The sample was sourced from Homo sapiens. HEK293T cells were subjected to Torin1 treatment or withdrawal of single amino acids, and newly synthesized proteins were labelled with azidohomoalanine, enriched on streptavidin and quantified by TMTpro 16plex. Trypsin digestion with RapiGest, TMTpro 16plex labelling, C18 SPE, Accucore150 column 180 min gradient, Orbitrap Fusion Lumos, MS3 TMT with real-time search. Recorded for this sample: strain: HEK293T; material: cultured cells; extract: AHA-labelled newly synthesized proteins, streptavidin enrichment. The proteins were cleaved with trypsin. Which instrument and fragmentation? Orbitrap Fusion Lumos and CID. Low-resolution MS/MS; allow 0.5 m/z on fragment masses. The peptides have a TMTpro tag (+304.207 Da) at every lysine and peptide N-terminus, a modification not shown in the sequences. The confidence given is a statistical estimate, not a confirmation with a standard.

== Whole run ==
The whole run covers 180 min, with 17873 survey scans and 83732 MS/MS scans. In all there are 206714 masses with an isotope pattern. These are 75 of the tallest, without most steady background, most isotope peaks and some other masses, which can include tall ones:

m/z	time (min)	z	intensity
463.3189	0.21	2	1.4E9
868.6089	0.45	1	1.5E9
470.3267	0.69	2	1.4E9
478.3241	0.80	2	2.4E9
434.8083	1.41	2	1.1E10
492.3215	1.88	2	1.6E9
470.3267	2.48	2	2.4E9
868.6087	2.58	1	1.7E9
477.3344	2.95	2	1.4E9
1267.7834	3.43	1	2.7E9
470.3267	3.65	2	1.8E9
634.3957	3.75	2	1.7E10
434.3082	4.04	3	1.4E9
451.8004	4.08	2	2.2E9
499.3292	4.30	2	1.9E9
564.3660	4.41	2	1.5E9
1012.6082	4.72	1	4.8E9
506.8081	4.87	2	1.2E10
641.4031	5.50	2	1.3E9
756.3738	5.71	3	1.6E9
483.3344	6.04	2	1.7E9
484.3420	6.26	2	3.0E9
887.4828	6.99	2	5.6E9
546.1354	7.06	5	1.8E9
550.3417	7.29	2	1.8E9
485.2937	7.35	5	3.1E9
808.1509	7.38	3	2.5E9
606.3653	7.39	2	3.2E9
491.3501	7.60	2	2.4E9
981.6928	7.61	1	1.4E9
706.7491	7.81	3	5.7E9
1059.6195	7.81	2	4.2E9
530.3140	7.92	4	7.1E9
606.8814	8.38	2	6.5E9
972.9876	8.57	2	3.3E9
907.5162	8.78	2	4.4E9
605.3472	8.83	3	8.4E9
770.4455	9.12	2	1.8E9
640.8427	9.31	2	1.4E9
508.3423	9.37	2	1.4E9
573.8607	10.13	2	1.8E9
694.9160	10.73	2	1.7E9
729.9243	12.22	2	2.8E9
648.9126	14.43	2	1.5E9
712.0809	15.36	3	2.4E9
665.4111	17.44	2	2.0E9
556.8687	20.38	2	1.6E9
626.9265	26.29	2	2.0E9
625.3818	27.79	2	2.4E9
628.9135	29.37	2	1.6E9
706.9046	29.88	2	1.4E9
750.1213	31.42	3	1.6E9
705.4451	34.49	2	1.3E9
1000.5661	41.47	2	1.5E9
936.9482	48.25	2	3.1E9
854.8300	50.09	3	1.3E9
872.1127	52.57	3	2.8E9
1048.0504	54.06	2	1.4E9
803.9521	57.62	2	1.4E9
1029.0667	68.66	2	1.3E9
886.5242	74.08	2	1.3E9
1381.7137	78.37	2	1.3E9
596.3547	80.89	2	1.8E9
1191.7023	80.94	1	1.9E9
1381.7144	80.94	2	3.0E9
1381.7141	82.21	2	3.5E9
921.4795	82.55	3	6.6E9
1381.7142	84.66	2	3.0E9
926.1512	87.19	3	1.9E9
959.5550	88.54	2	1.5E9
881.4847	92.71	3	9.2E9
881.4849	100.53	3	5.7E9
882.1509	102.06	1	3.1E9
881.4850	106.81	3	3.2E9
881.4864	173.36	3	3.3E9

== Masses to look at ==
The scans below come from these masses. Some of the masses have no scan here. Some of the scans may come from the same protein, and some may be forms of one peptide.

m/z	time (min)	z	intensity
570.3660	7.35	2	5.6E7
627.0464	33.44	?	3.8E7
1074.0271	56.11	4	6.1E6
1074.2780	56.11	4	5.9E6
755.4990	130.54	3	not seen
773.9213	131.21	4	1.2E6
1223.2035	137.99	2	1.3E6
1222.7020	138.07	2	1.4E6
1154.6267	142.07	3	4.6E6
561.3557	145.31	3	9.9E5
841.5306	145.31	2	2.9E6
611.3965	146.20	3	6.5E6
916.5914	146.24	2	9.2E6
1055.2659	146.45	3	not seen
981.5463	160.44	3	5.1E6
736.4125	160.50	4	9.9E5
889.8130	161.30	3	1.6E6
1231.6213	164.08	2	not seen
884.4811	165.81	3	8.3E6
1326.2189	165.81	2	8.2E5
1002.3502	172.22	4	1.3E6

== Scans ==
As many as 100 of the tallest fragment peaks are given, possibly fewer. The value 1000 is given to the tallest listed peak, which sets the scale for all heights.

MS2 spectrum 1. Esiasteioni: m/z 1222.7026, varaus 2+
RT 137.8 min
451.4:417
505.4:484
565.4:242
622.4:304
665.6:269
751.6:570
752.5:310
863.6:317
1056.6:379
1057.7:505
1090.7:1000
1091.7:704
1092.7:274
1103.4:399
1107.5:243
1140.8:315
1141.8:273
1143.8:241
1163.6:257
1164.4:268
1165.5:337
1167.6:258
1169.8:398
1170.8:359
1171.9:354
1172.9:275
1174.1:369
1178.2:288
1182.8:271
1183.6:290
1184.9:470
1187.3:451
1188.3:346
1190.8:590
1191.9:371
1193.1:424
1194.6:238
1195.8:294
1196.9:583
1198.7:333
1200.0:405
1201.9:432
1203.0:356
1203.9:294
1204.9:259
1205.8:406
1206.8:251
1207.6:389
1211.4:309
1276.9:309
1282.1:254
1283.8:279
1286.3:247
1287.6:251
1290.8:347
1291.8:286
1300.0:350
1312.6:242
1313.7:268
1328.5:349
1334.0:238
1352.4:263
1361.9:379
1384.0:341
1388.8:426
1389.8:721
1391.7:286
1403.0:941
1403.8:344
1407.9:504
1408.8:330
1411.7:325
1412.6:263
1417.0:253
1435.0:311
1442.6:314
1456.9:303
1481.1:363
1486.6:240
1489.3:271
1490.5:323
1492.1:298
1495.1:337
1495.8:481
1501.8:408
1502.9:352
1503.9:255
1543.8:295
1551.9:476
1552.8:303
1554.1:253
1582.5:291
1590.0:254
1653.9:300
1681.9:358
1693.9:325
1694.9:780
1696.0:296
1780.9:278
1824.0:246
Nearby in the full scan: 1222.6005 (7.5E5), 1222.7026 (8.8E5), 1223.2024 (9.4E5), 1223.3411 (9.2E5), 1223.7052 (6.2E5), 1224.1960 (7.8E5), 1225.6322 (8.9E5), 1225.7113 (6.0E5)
Peaks accounted for: 751.6 b4; 1551.9 b11; 1388.8 b10; 451.4 y1; 1169.8 y7; 1056.6 y6; 1170.8 y7 iso1; 1693.9 y12; 752.5 b4 iso1; 622.4 b3; 1552.8 b11 iso1; 665.6 y3
Possible sequences:
#1 FGIEPNAELIYEVTLK | 90%
From: Peptidyl-prolyl cis-trans isomerase FKBP5 (FKBP5, Q13451)

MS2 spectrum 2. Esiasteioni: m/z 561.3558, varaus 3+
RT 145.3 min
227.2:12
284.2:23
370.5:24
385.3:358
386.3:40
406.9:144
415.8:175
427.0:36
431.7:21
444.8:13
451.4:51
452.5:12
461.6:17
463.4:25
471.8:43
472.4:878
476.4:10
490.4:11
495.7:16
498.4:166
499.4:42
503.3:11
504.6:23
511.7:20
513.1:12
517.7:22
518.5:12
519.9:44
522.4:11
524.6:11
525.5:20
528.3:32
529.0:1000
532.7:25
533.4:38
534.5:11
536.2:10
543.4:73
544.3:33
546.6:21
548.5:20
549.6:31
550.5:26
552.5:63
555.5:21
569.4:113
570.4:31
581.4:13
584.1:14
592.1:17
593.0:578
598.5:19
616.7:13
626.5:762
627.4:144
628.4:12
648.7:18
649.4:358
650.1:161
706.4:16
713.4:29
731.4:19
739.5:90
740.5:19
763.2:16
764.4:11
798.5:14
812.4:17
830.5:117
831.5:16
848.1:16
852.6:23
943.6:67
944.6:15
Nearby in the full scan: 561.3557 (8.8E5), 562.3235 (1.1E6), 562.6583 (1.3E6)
Peaks accounted for: 529.0 b7^2; 472.4 b6^2; 626.5 y6; 593.0 b9^2; 385.3 y3; 649.4 b10^2; 415.8 b5^2; 498.4 y4; 627.4 y6 iso1; 830.5 b5; 569.4 y5; 739.5 y7; 943.6 b6; 519.9 b7-H2O^2; 499.4 y4 iso1; 386.3 y3 iso1; 533.4 b2; 427.0 y8^2; 570.4 y5 iso1; 713.4 b4-H2O; 463.4 b6-H2O^2; 370.5 y7^2; 852.6 y8; 548.5 b8-H2O^2; 740.5 y7 iso1; 831.5 b5 iso1; 944.6 b6 iso1; 534.5 b2 iso1
Possible sequences:
#1 IDPTVLLGALPLR | 99%
From: Phosphatidylglycerophosphatase and protein-tyrosine phosphatase 1 (PTPMT1, Q8WUK0)

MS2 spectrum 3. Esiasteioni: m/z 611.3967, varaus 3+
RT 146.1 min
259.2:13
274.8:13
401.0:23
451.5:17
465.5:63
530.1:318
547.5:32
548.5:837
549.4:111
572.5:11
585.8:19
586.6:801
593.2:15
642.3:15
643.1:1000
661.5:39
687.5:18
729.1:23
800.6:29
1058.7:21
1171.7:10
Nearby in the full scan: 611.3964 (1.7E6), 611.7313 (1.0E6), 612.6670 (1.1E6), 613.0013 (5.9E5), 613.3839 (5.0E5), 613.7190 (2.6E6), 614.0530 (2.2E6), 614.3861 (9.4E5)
Peaks accounted for: 643.1 b9^2; 548.5 y2; 586.6 b8^2; 530.1 b7^2; 549.4 y2 iso1; 465.5 b6^2; 661.5 y3; 800.6 b5; 401.0 b5^2; 1058.7 b7; 687.5 b4; 1171.7 b8
Possible sequences:
#1 GIVLLEELLPK | 99%
From: Mitochondrial fission 1 protein (FIS1, Q9Y3D6)

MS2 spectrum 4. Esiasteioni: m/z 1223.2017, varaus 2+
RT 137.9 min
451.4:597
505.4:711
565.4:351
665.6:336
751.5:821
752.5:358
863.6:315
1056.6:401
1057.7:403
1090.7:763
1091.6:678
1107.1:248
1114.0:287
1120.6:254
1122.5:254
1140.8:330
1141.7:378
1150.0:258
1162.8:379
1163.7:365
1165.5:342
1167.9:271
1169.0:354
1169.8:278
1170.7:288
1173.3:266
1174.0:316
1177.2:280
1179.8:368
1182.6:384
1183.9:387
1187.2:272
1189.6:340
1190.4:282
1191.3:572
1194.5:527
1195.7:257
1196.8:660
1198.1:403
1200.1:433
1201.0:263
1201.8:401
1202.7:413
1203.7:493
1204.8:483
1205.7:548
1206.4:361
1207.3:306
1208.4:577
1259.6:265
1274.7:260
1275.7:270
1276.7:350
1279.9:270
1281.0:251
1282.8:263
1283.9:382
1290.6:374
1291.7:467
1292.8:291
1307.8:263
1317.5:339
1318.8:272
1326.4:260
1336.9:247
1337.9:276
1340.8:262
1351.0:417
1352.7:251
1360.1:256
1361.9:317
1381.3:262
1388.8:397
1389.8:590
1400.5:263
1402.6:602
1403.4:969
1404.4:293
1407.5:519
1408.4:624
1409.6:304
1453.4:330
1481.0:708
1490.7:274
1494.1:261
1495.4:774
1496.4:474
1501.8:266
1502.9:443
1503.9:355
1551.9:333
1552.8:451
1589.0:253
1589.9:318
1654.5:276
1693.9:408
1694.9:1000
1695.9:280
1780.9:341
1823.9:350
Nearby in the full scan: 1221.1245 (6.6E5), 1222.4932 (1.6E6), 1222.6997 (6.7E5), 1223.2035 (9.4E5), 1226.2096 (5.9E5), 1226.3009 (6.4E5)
Peaks accounted for: 751.5 b4; 451.4 y1; 1693.9 y12; 1056.6 y6; 1388.8 b10; 1162.8 b8; 752.5 b4 iso1; 665.6 y3; 1551.9 b11; 1169.8 y7; 1275.7 b9; 1282.8 y8
Possible sequences:
#1 FGIEPNAELIYEVTLK at M+1 | 70%
#2 FGIEPN(+0.98)AELIYEVTLK | 10%
From: Peptidyl-prolyl cis-trans isomerase FKBP5 (FKBP5, Q13451), if the peptide is right

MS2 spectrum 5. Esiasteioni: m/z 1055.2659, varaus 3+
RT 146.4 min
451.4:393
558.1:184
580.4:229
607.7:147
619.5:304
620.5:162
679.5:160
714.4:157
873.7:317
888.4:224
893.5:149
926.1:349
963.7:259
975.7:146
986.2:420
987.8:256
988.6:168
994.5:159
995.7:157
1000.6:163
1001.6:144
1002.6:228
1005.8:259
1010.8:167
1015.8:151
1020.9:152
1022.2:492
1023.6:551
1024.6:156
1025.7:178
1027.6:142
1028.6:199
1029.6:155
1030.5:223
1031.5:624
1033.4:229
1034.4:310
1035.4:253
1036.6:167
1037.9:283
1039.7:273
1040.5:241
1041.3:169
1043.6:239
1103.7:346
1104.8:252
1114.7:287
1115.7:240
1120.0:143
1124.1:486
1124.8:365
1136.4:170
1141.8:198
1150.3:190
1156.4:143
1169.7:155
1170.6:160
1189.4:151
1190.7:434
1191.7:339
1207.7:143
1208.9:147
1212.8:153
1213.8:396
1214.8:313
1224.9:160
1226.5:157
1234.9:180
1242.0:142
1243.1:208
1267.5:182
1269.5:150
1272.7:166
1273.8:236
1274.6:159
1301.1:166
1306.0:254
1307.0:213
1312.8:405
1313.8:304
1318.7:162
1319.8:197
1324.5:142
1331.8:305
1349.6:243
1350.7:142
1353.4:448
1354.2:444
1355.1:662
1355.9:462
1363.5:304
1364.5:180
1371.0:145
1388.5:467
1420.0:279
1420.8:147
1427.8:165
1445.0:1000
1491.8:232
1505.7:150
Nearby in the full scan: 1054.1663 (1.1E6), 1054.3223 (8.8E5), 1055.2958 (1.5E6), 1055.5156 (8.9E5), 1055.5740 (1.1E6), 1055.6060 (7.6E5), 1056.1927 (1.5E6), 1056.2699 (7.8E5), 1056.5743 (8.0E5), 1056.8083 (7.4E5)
Peaks accounted for: 1031.5 b18^2; 1022.2 b18-H2O^2; 1190.7 y8; 1312.8 b10; 1213.8 b9; 451.4 y1; 1103.7 y7; 1191.7 y8 iso1; 1214.8 b9 iso1; 1313.8 b10 iso1; 1114.7 b8; 987.8 b17^2; 1104.8 y7 iso1; 1115.7 b8 iso1; 580.4 y2; 1025.7 y17^2; 1136.4 b20^2; 1318.7 y9; 679.5 y3; 893.5 y5
Possible sequences:
#1 LGANEVLLVVGGFGSQQSPIDVVEK | 90%
From: Kelch-like protein 12 (KLHL12, Q53G59)

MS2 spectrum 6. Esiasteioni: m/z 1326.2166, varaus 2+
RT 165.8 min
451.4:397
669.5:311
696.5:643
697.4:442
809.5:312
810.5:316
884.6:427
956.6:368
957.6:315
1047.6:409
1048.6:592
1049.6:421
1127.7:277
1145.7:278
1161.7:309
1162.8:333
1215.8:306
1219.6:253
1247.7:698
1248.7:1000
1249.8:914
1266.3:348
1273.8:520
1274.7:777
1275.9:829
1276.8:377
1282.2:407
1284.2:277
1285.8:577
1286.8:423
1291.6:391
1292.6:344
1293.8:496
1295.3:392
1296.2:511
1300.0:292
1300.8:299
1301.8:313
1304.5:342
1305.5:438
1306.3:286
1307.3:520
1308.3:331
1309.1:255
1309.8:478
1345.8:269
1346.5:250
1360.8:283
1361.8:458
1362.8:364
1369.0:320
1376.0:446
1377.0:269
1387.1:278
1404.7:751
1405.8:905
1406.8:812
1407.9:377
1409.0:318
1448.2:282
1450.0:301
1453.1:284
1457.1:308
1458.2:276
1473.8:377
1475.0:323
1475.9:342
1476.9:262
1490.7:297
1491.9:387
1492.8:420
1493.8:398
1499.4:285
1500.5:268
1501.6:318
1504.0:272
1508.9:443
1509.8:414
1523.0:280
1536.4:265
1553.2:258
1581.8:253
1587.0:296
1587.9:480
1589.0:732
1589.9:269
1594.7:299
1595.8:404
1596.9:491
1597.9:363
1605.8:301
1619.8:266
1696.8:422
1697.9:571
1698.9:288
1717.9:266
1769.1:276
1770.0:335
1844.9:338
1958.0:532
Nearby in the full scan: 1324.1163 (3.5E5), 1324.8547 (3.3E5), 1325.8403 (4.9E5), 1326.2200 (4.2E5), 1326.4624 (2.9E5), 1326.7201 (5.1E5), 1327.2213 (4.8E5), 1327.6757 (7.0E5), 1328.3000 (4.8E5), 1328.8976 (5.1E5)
Peaks accounted for: 1404.7 b9; 1247.7 y8; 696.5 b3; 884.6 y5; 1492.8 b10 iso1; 1047.6 y6; 451.4 y1; 1291.6 b8; 1491.9 b10; 956.6 b5; 1292.6 b8 iso1; 809.5 b4; 669.5 y3; 1594.7 y11; 1490.7 y10-NH3; 1587.0 b11-H2O; 1360.8 y9; 1127.7 b7-NH3
Possible sequences:
#1 YLDLFTSFISLYNTSMK | 90%
From: ER lumen protein-retaining receptor 2 (KDELR2, P33947)

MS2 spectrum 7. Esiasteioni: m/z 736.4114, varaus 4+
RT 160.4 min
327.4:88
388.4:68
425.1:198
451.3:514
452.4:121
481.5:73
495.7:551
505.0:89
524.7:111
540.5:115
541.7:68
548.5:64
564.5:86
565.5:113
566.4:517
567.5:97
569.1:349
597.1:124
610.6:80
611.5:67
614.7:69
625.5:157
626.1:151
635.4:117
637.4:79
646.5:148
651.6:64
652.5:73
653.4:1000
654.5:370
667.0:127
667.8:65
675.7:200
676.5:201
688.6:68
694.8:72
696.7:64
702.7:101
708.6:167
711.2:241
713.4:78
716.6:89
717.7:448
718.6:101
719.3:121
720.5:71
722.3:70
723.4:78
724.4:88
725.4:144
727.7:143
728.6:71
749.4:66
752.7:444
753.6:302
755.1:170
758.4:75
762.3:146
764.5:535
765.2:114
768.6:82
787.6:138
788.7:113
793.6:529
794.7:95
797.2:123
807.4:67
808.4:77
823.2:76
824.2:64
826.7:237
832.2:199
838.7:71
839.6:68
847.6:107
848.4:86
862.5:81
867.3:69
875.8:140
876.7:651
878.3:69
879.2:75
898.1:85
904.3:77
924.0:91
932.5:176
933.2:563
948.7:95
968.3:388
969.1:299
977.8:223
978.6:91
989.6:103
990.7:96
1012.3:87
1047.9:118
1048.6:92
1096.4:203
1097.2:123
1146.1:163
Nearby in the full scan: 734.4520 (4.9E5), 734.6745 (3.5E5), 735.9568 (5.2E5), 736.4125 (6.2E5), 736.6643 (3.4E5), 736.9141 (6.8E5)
Peaks accounted for: 653.4 y3; 566.4 y2; 451.3 y1; 717.7 b10-H2O^2; 752.7 y4; 968.3 b15^2; 654.5 y3 iso1; 711.2 y10^2; 826.7 b12^2; 977.8 y15^2; 1096.4 b17^2; 646.5 y9^2; 597.1 y8^2; 797.2 y12^2; 452.4 y1 iso1; 635.4 y3-H2O; 540.5 y7^2; 847.6 y13^2; 989.6 b6; 567.5 y2 iso1; 505.0 y6^2; 327.4 y3^2; 904.3 y14^2; 548.5 y2-H2O
Possible sequences:
#1 QITDNIFLTTAEVIAQQVSDK | 99%
From: NADP-dependent malic enzyme (ME1, P48163)

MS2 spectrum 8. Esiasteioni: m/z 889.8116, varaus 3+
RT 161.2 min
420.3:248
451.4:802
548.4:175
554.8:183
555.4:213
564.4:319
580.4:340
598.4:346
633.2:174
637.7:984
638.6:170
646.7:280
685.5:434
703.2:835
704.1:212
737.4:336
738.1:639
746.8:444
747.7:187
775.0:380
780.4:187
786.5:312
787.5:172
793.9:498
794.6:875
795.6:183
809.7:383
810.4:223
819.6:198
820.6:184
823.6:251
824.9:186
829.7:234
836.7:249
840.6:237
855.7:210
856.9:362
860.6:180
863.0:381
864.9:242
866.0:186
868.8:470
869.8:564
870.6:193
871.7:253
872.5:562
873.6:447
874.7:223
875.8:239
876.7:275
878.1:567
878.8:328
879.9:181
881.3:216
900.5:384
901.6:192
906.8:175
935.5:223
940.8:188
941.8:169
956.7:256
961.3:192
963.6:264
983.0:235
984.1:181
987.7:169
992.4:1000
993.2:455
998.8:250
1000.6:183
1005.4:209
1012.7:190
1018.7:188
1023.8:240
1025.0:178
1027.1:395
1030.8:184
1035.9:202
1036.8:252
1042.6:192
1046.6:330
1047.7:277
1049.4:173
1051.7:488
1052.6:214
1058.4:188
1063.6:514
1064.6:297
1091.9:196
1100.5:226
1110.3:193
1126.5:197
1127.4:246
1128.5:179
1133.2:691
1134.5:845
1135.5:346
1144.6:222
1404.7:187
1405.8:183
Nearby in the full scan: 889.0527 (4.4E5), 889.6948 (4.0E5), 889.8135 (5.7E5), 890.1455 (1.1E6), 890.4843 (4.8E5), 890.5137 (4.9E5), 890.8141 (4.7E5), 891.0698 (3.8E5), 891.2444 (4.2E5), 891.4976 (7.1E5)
Compared with scan 6, the neutral mass is about 15.99 Da heavier. The peaks in common include that scan's b5 and y1. Shifted by that mass: scan 6's y3 to 685.5, y5 to 900.5, y6 to 1063.6.
Peaks accounted for: 992.4 b14^2; 703.2 b9^2; 451.4 y1; 1063.6 y6; 746.8 b10^2; 685.5 y3; 900.5 y5; 856.9 y12^2; 598.4 y2; 580.4 y2-H2O; 786.5 y4; 1064.6 y6 iso1; 646.7 b8^2; 956.7 b5; 1144.6 b7; 901.6 y5 iso1; 787.5 y4 iso1
Possible sequences:
#1 YLDLFTSFISLYNTSM(+15.99)K | 90%
From: ER lumen protein-retaining receptor 2 (KDELR2, P33947)

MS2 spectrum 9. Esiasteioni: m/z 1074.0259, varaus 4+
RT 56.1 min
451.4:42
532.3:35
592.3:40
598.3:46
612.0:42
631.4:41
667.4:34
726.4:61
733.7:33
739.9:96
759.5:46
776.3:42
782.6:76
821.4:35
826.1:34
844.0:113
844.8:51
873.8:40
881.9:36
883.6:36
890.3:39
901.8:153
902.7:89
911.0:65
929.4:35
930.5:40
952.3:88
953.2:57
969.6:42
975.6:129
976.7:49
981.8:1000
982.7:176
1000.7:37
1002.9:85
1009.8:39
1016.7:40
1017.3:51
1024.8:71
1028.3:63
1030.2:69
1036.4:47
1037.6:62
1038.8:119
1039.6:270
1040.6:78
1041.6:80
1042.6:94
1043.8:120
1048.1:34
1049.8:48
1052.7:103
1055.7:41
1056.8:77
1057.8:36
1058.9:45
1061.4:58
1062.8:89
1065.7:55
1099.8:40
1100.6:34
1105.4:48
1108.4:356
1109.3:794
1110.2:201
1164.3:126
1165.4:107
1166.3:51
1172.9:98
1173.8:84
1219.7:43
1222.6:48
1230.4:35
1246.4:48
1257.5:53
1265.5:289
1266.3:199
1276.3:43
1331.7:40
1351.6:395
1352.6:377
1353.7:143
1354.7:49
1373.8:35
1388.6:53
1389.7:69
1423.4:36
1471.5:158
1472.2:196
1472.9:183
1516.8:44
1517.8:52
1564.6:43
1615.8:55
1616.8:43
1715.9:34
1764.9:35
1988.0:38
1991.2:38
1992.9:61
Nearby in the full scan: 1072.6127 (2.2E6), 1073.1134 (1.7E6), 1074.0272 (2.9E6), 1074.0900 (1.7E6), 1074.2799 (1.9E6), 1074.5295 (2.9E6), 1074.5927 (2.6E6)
Peaks accounted for: 981.8 y20^3; 1351.6 b11; 1352.6 b11 iso1; 1108.4 b8; 1265.5 y16^2; 1039.6 b18^2; 1472.2 y20^2; 901.8 y9^2 or b16-H2O^2; 975.6 b17^2; 1043.8 y22^3; 844.0 y16^3 or y8-H2O^2; 1172.9 y14^2; 1062.8 y23^3; 952.3 y10^2; 1037.6 b7; 1222.6 b10; 1564.6 y22^2; 451.4 y1; 592.3 b3; 883.6 y2; 1423.4 y19^2; 821.4 b5
Possible sequences:
#1 DGDTQTDAGGEPDSLGQ(+0.98)QPTDTPYEWDLDKK | 40%
#2 DGDTQTDAGGEPDSLGQQ(+0.98)PTDTPYEWDLDKK | 15%
#3 DGDTQ(+0.98)TDAGGEPDSLGQQPTDTPYEWDLDKK | 5%
From: 17S U2 SnRNP complex component HTATSF1 (HTATSF1, O43719), if the peptide is right

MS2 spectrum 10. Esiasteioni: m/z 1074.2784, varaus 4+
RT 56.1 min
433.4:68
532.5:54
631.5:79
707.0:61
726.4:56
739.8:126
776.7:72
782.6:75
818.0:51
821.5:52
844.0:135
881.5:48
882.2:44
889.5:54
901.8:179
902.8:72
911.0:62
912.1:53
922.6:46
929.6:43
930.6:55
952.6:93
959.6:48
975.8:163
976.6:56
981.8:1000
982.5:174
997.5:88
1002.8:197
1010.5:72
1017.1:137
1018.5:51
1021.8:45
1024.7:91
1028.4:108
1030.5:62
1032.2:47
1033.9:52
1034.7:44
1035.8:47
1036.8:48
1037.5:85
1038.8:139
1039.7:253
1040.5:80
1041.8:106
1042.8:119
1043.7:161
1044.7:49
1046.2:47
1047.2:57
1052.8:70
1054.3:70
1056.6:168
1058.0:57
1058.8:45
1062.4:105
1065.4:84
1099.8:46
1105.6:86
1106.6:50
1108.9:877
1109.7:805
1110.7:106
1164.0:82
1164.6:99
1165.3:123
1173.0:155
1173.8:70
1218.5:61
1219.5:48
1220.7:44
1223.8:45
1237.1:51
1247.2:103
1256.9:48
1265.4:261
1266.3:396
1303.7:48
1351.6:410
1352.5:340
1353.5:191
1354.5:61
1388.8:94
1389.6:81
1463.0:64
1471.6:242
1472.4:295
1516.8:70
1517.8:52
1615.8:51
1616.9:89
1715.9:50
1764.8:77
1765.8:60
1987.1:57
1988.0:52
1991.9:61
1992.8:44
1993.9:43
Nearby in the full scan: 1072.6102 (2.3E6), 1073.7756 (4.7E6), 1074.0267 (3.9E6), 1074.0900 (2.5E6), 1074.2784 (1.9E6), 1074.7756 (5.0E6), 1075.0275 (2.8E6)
Peaks accounted for: 1108.9 y13^2; 1351.6 b11; 1352.5 b11 iso1; 1265.4 y16^2; 1471.6 y20^2; 901.8 y9^2 or b16-H2O^2; 1173.0 y14^2; 1038.8 b18^2; 844.0 y16^3; 1165.3 b9; 1062.4 y23^3; 1037.5 b7; 707.0 y6^2; 821.5 b5; 922.6 b6
Possible sequences:
#1 DGDTQTDAGGEPDSLGQQPTDTPYEWDLDKK at M+2 | 40%
#2 DGDTQTDAGGEPDSLGQQ(+0.98)PTDTPYEWDLDKK at M+1 | 25%
#3 DGDTQTDAGGEPDSLGQ(+0.98)QPTDTPYEWDLDKK at M+1 | 25%
From: 17S U2 SnRNP complex component HTATSF1 (HTATSF1, O43719)

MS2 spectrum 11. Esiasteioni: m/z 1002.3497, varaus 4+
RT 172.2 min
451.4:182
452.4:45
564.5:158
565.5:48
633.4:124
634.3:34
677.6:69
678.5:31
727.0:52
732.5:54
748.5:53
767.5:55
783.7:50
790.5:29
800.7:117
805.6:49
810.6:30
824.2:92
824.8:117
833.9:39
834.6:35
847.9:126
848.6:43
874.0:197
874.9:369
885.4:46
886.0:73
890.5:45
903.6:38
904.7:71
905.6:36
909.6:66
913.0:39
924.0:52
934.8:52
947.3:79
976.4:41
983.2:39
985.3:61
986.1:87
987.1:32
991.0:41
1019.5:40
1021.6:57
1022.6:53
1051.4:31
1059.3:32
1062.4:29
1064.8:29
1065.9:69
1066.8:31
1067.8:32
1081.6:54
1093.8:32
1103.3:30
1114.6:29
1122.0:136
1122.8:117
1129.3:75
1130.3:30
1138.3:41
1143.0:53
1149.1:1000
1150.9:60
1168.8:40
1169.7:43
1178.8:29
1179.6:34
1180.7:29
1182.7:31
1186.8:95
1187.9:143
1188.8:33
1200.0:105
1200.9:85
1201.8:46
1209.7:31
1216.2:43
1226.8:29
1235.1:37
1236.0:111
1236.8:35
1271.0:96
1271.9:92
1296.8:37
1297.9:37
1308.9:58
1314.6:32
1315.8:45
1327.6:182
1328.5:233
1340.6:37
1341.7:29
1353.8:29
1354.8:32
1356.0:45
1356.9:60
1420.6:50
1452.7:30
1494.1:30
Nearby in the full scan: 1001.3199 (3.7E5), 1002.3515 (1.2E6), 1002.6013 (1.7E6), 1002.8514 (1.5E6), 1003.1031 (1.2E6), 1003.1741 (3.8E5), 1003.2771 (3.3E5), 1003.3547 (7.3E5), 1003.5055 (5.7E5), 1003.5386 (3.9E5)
Peaks accounted for: 874.9 y15-NH3^2; 874.0 b10^2 or y15-H2O^2; 451.4 y1; 1327.6 b20^2; 564.5 y2; 633.4 a3; 1200.0 b17^2; 1271.0 b19^2; 1021.6 y6; 732.5 b4; 805.6 y4; 565.5 y2 iso1; 452.4 y1 iso1; 1168.8 y7; 1314.6 b9; 1353.8 y10
Possible sequences:
#1 NLEAIVQEIKPTALIGVAAIGGAFSEQILK | 99%
From: NADP-dependent malic enzyme (ME1, P48163)

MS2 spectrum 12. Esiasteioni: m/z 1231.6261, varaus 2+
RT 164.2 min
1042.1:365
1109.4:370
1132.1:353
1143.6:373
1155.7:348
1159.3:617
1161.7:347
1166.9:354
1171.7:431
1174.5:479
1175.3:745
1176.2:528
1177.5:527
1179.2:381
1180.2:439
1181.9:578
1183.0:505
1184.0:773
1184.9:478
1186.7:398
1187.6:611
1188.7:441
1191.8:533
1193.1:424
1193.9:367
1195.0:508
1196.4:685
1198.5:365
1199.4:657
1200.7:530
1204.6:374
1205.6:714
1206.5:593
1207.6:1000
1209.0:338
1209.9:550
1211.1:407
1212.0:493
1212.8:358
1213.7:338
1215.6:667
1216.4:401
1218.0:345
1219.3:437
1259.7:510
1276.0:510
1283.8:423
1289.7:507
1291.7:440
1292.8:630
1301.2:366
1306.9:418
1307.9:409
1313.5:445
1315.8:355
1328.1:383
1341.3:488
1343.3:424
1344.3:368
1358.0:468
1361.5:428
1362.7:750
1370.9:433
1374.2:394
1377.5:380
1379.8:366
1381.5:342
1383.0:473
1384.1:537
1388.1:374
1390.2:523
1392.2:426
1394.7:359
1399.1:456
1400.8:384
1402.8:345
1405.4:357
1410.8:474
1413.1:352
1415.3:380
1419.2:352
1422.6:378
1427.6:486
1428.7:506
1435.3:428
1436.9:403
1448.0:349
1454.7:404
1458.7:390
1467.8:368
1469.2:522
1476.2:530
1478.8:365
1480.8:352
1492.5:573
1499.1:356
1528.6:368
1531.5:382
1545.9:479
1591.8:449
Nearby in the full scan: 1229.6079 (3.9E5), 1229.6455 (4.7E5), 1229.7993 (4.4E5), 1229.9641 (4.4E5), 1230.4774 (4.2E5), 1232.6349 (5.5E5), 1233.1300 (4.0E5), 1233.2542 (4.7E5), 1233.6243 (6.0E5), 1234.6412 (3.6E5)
Peaks accounted for: nothing assigned
Possible sequences: unknown

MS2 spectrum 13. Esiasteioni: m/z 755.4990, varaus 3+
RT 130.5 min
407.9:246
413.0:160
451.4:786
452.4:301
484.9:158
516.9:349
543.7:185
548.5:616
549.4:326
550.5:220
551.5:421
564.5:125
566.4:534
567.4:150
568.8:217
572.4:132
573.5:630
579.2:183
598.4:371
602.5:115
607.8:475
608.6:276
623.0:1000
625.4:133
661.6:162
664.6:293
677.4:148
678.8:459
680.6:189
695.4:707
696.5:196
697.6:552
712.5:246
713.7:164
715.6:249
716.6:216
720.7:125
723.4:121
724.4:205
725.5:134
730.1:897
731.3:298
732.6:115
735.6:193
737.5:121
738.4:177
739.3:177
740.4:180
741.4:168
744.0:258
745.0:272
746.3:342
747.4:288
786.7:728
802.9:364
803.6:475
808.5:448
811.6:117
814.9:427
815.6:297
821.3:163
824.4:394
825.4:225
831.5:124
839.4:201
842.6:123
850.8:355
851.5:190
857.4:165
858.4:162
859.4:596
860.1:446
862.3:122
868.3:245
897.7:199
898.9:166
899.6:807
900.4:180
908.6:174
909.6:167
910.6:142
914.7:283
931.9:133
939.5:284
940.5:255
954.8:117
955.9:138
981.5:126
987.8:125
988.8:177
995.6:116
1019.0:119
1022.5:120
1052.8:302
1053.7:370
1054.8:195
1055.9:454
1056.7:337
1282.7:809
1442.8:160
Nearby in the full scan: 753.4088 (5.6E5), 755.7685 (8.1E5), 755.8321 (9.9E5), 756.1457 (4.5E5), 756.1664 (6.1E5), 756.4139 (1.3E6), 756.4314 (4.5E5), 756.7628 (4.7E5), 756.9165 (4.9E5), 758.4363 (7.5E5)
Compared with scan 3, this peptide measures about 432.31 Da heavier. Recurring here: scan 3's y2 and y3. Shifted by that mass, divided by the ion's charge: that scan's b7^2 to 746.3 (b8^2 here), b8^2 to 802.9 (b9^2 here), b9^2 to 859.4 (b10^2 here).
Peaks accounted for: 451.4 y1; 573.5 y7^2; 548.5 y2; 859.4 b10^2; 802.9 b9^2; 516.9 y6^2; 746.3 b8^2; 452.4 y1 iso1; 661.6 y3; 737.5 b1
Possible sequences:
#1 KGIVLLEELLPK | 90%
From: Mitochondrial fission 1 protein (FIS1, Q9Y3D6)

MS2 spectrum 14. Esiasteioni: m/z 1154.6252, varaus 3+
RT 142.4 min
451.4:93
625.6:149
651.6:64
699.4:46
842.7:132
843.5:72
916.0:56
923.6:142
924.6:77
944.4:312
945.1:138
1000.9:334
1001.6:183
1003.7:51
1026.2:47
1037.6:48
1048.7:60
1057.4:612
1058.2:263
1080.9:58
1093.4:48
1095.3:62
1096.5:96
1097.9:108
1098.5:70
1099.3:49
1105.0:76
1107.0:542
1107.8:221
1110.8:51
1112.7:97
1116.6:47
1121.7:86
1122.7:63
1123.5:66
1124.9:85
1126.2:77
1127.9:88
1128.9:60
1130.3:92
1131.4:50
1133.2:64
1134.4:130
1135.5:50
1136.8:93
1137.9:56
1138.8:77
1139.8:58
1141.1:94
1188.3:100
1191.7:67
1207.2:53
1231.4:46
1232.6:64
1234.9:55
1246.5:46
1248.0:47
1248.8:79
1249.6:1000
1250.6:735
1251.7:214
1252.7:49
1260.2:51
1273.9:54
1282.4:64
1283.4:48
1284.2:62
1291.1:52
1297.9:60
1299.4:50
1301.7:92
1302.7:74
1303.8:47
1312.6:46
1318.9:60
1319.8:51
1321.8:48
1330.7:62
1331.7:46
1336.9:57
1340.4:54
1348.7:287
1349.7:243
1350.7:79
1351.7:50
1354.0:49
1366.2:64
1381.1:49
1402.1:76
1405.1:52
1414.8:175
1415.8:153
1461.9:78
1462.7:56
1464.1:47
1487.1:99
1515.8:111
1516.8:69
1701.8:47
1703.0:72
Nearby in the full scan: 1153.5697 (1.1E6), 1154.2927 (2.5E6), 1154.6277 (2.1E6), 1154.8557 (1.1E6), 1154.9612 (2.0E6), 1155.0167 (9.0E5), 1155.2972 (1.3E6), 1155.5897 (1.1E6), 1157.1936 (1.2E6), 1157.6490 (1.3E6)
Peaks accounted for: 1249.6 y8; 1250.6 y8 iso1; 1057.4 b16^2; 1107.0 b17^2; 1000.9 b15^2; 944.4 b14^2; 1348.7 y9; 1349.7 y9 iso1; 1414.8 b10; 1415.8 b10 iso1; 625.6 y8^2; 923.6 y5; 842.7 b12-H2O^2; 1515.8 b11; 451.4 y1; 1301.7 b9; 1461.9 y10; 924.6 y5 iso1; 1302.7 b9 iso1; 1516.8 b11 iso1; 1232.6 y8-NH3; 1330.7 y9-H2O; 1462.7 y10 iso1; 916.0 b13^2; 1037.6 y6; 1701.8 b12
Possible sequences:
#1 NIQVDEANLLTWQ(+0.98)GLIVPDNPPYDK | 30%
#2 NIQVDEAN(+0.98)LLTWQGLIVPDNPPYDK | 25%
#3 NIQVDEANLLTWQGLIVPDNPPYDK at M+1 | 15%
#4 NIQ(+0.98)VDEANLLTWQGLIVPDNPPYDK | 10%
From: Ubiquitin-conjugating enzyme E2 L3 (UBE2L3, P68036), if the peptide is right

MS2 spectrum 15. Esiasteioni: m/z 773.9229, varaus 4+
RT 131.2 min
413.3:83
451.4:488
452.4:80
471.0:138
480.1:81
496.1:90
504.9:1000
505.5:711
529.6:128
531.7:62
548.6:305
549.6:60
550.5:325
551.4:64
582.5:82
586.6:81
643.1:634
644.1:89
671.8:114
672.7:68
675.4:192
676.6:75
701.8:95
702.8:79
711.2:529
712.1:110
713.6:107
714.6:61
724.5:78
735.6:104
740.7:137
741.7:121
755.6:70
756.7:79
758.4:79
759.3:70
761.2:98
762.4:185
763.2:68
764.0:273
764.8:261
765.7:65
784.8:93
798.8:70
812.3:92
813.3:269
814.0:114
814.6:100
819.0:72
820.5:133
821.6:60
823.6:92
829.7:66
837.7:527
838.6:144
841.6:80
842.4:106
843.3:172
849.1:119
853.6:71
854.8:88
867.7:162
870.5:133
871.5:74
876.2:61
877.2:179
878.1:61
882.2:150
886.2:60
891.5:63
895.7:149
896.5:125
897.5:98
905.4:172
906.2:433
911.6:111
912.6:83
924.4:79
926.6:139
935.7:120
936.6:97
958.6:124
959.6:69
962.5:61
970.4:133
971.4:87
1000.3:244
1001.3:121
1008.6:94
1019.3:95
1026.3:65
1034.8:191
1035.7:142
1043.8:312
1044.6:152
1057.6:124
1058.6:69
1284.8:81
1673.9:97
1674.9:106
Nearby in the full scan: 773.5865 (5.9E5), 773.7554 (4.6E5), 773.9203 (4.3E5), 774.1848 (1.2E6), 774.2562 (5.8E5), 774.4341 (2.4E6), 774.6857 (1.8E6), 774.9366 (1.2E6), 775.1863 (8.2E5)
Peaks accounted for: nothing assigned
Possible sequences: not identified

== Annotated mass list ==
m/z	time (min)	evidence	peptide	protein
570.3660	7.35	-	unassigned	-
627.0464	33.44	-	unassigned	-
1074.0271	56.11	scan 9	DGDTQTDAGGEPDSLGQ(+0.98)QPTDTPYEWDLDKK (only a guess)	HTATSF1, if the peptide is right
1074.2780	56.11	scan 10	DGDTQTDAGGEPDSLGQQPTDTPYEWDLDKK at M+2 (uncertain)	HTATSF1
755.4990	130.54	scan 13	KGIVLLEELLPK	FIS1
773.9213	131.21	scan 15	unassigned	-
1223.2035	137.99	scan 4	FGIEPNAELIYEVTLK at M+1 (uncertain)	FKBP5, if the peptide is right
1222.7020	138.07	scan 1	FGIEPNAELIYEVTLK	FKBP5
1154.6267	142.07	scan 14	NIQVDEANLLTWQ(+0.98)GLIVPDNPPYDK (only a guess)	UBE2L3, if the peptide is right
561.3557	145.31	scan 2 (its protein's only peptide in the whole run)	IDPTVLLGALPLR	PTPMT1 (rests on one peptide)
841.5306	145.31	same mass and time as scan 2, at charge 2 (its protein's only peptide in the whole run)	IDPTVLLGALPLR	PTPMT1 (rests on one peptide)
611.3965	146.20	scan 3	GIVLLEELLPK	FIS1
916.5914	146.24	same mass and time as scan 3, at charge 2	GIVLLEELLPK	FIS1
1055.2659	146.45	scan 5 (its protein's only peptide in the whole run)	LGANEVLLVVGGFGSQQSPIDVVEK	KLHL12 (rests on one peptide)
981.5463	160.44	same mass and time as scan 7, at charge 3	QITDNIFLTTAEVIAQQVSDK	ME1
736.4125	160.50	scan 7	QITDNIFLTTAEVIAQQVSDK	ME1
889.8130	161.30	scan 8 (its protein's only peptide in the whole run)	YLDLFTSFISLYNTSM(+15.99)K	KDELR2 (rests on one peptide)
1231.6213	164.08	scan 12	unassigned	-
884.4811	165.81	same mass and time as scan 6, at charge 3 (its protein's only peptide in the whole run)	YLDLFTSFISLYNTSMK	KDELR2 (rests on one peptide)
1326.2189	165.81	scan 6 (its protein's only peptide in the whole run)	YLDLFTSFISLYNTSMK	KDELR2 (rests on one peptide)
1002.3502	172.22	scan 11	NLEAIVQEIKPTALIGVAAIGGAFSEQILK	ME1

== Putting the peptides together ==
- Scans 3 and 13: 2 peptides of Mitochondrial fission 1 protein (FIS1, Q9Y3D6). These scans cover residues 53-64 of its 152 residues.
- Scans 7 and 11: 2 peptides of NADP-dependent malic enzyme (ME1, P48163). These scans cover residues 363-392 and 472-492 of its 572 residues.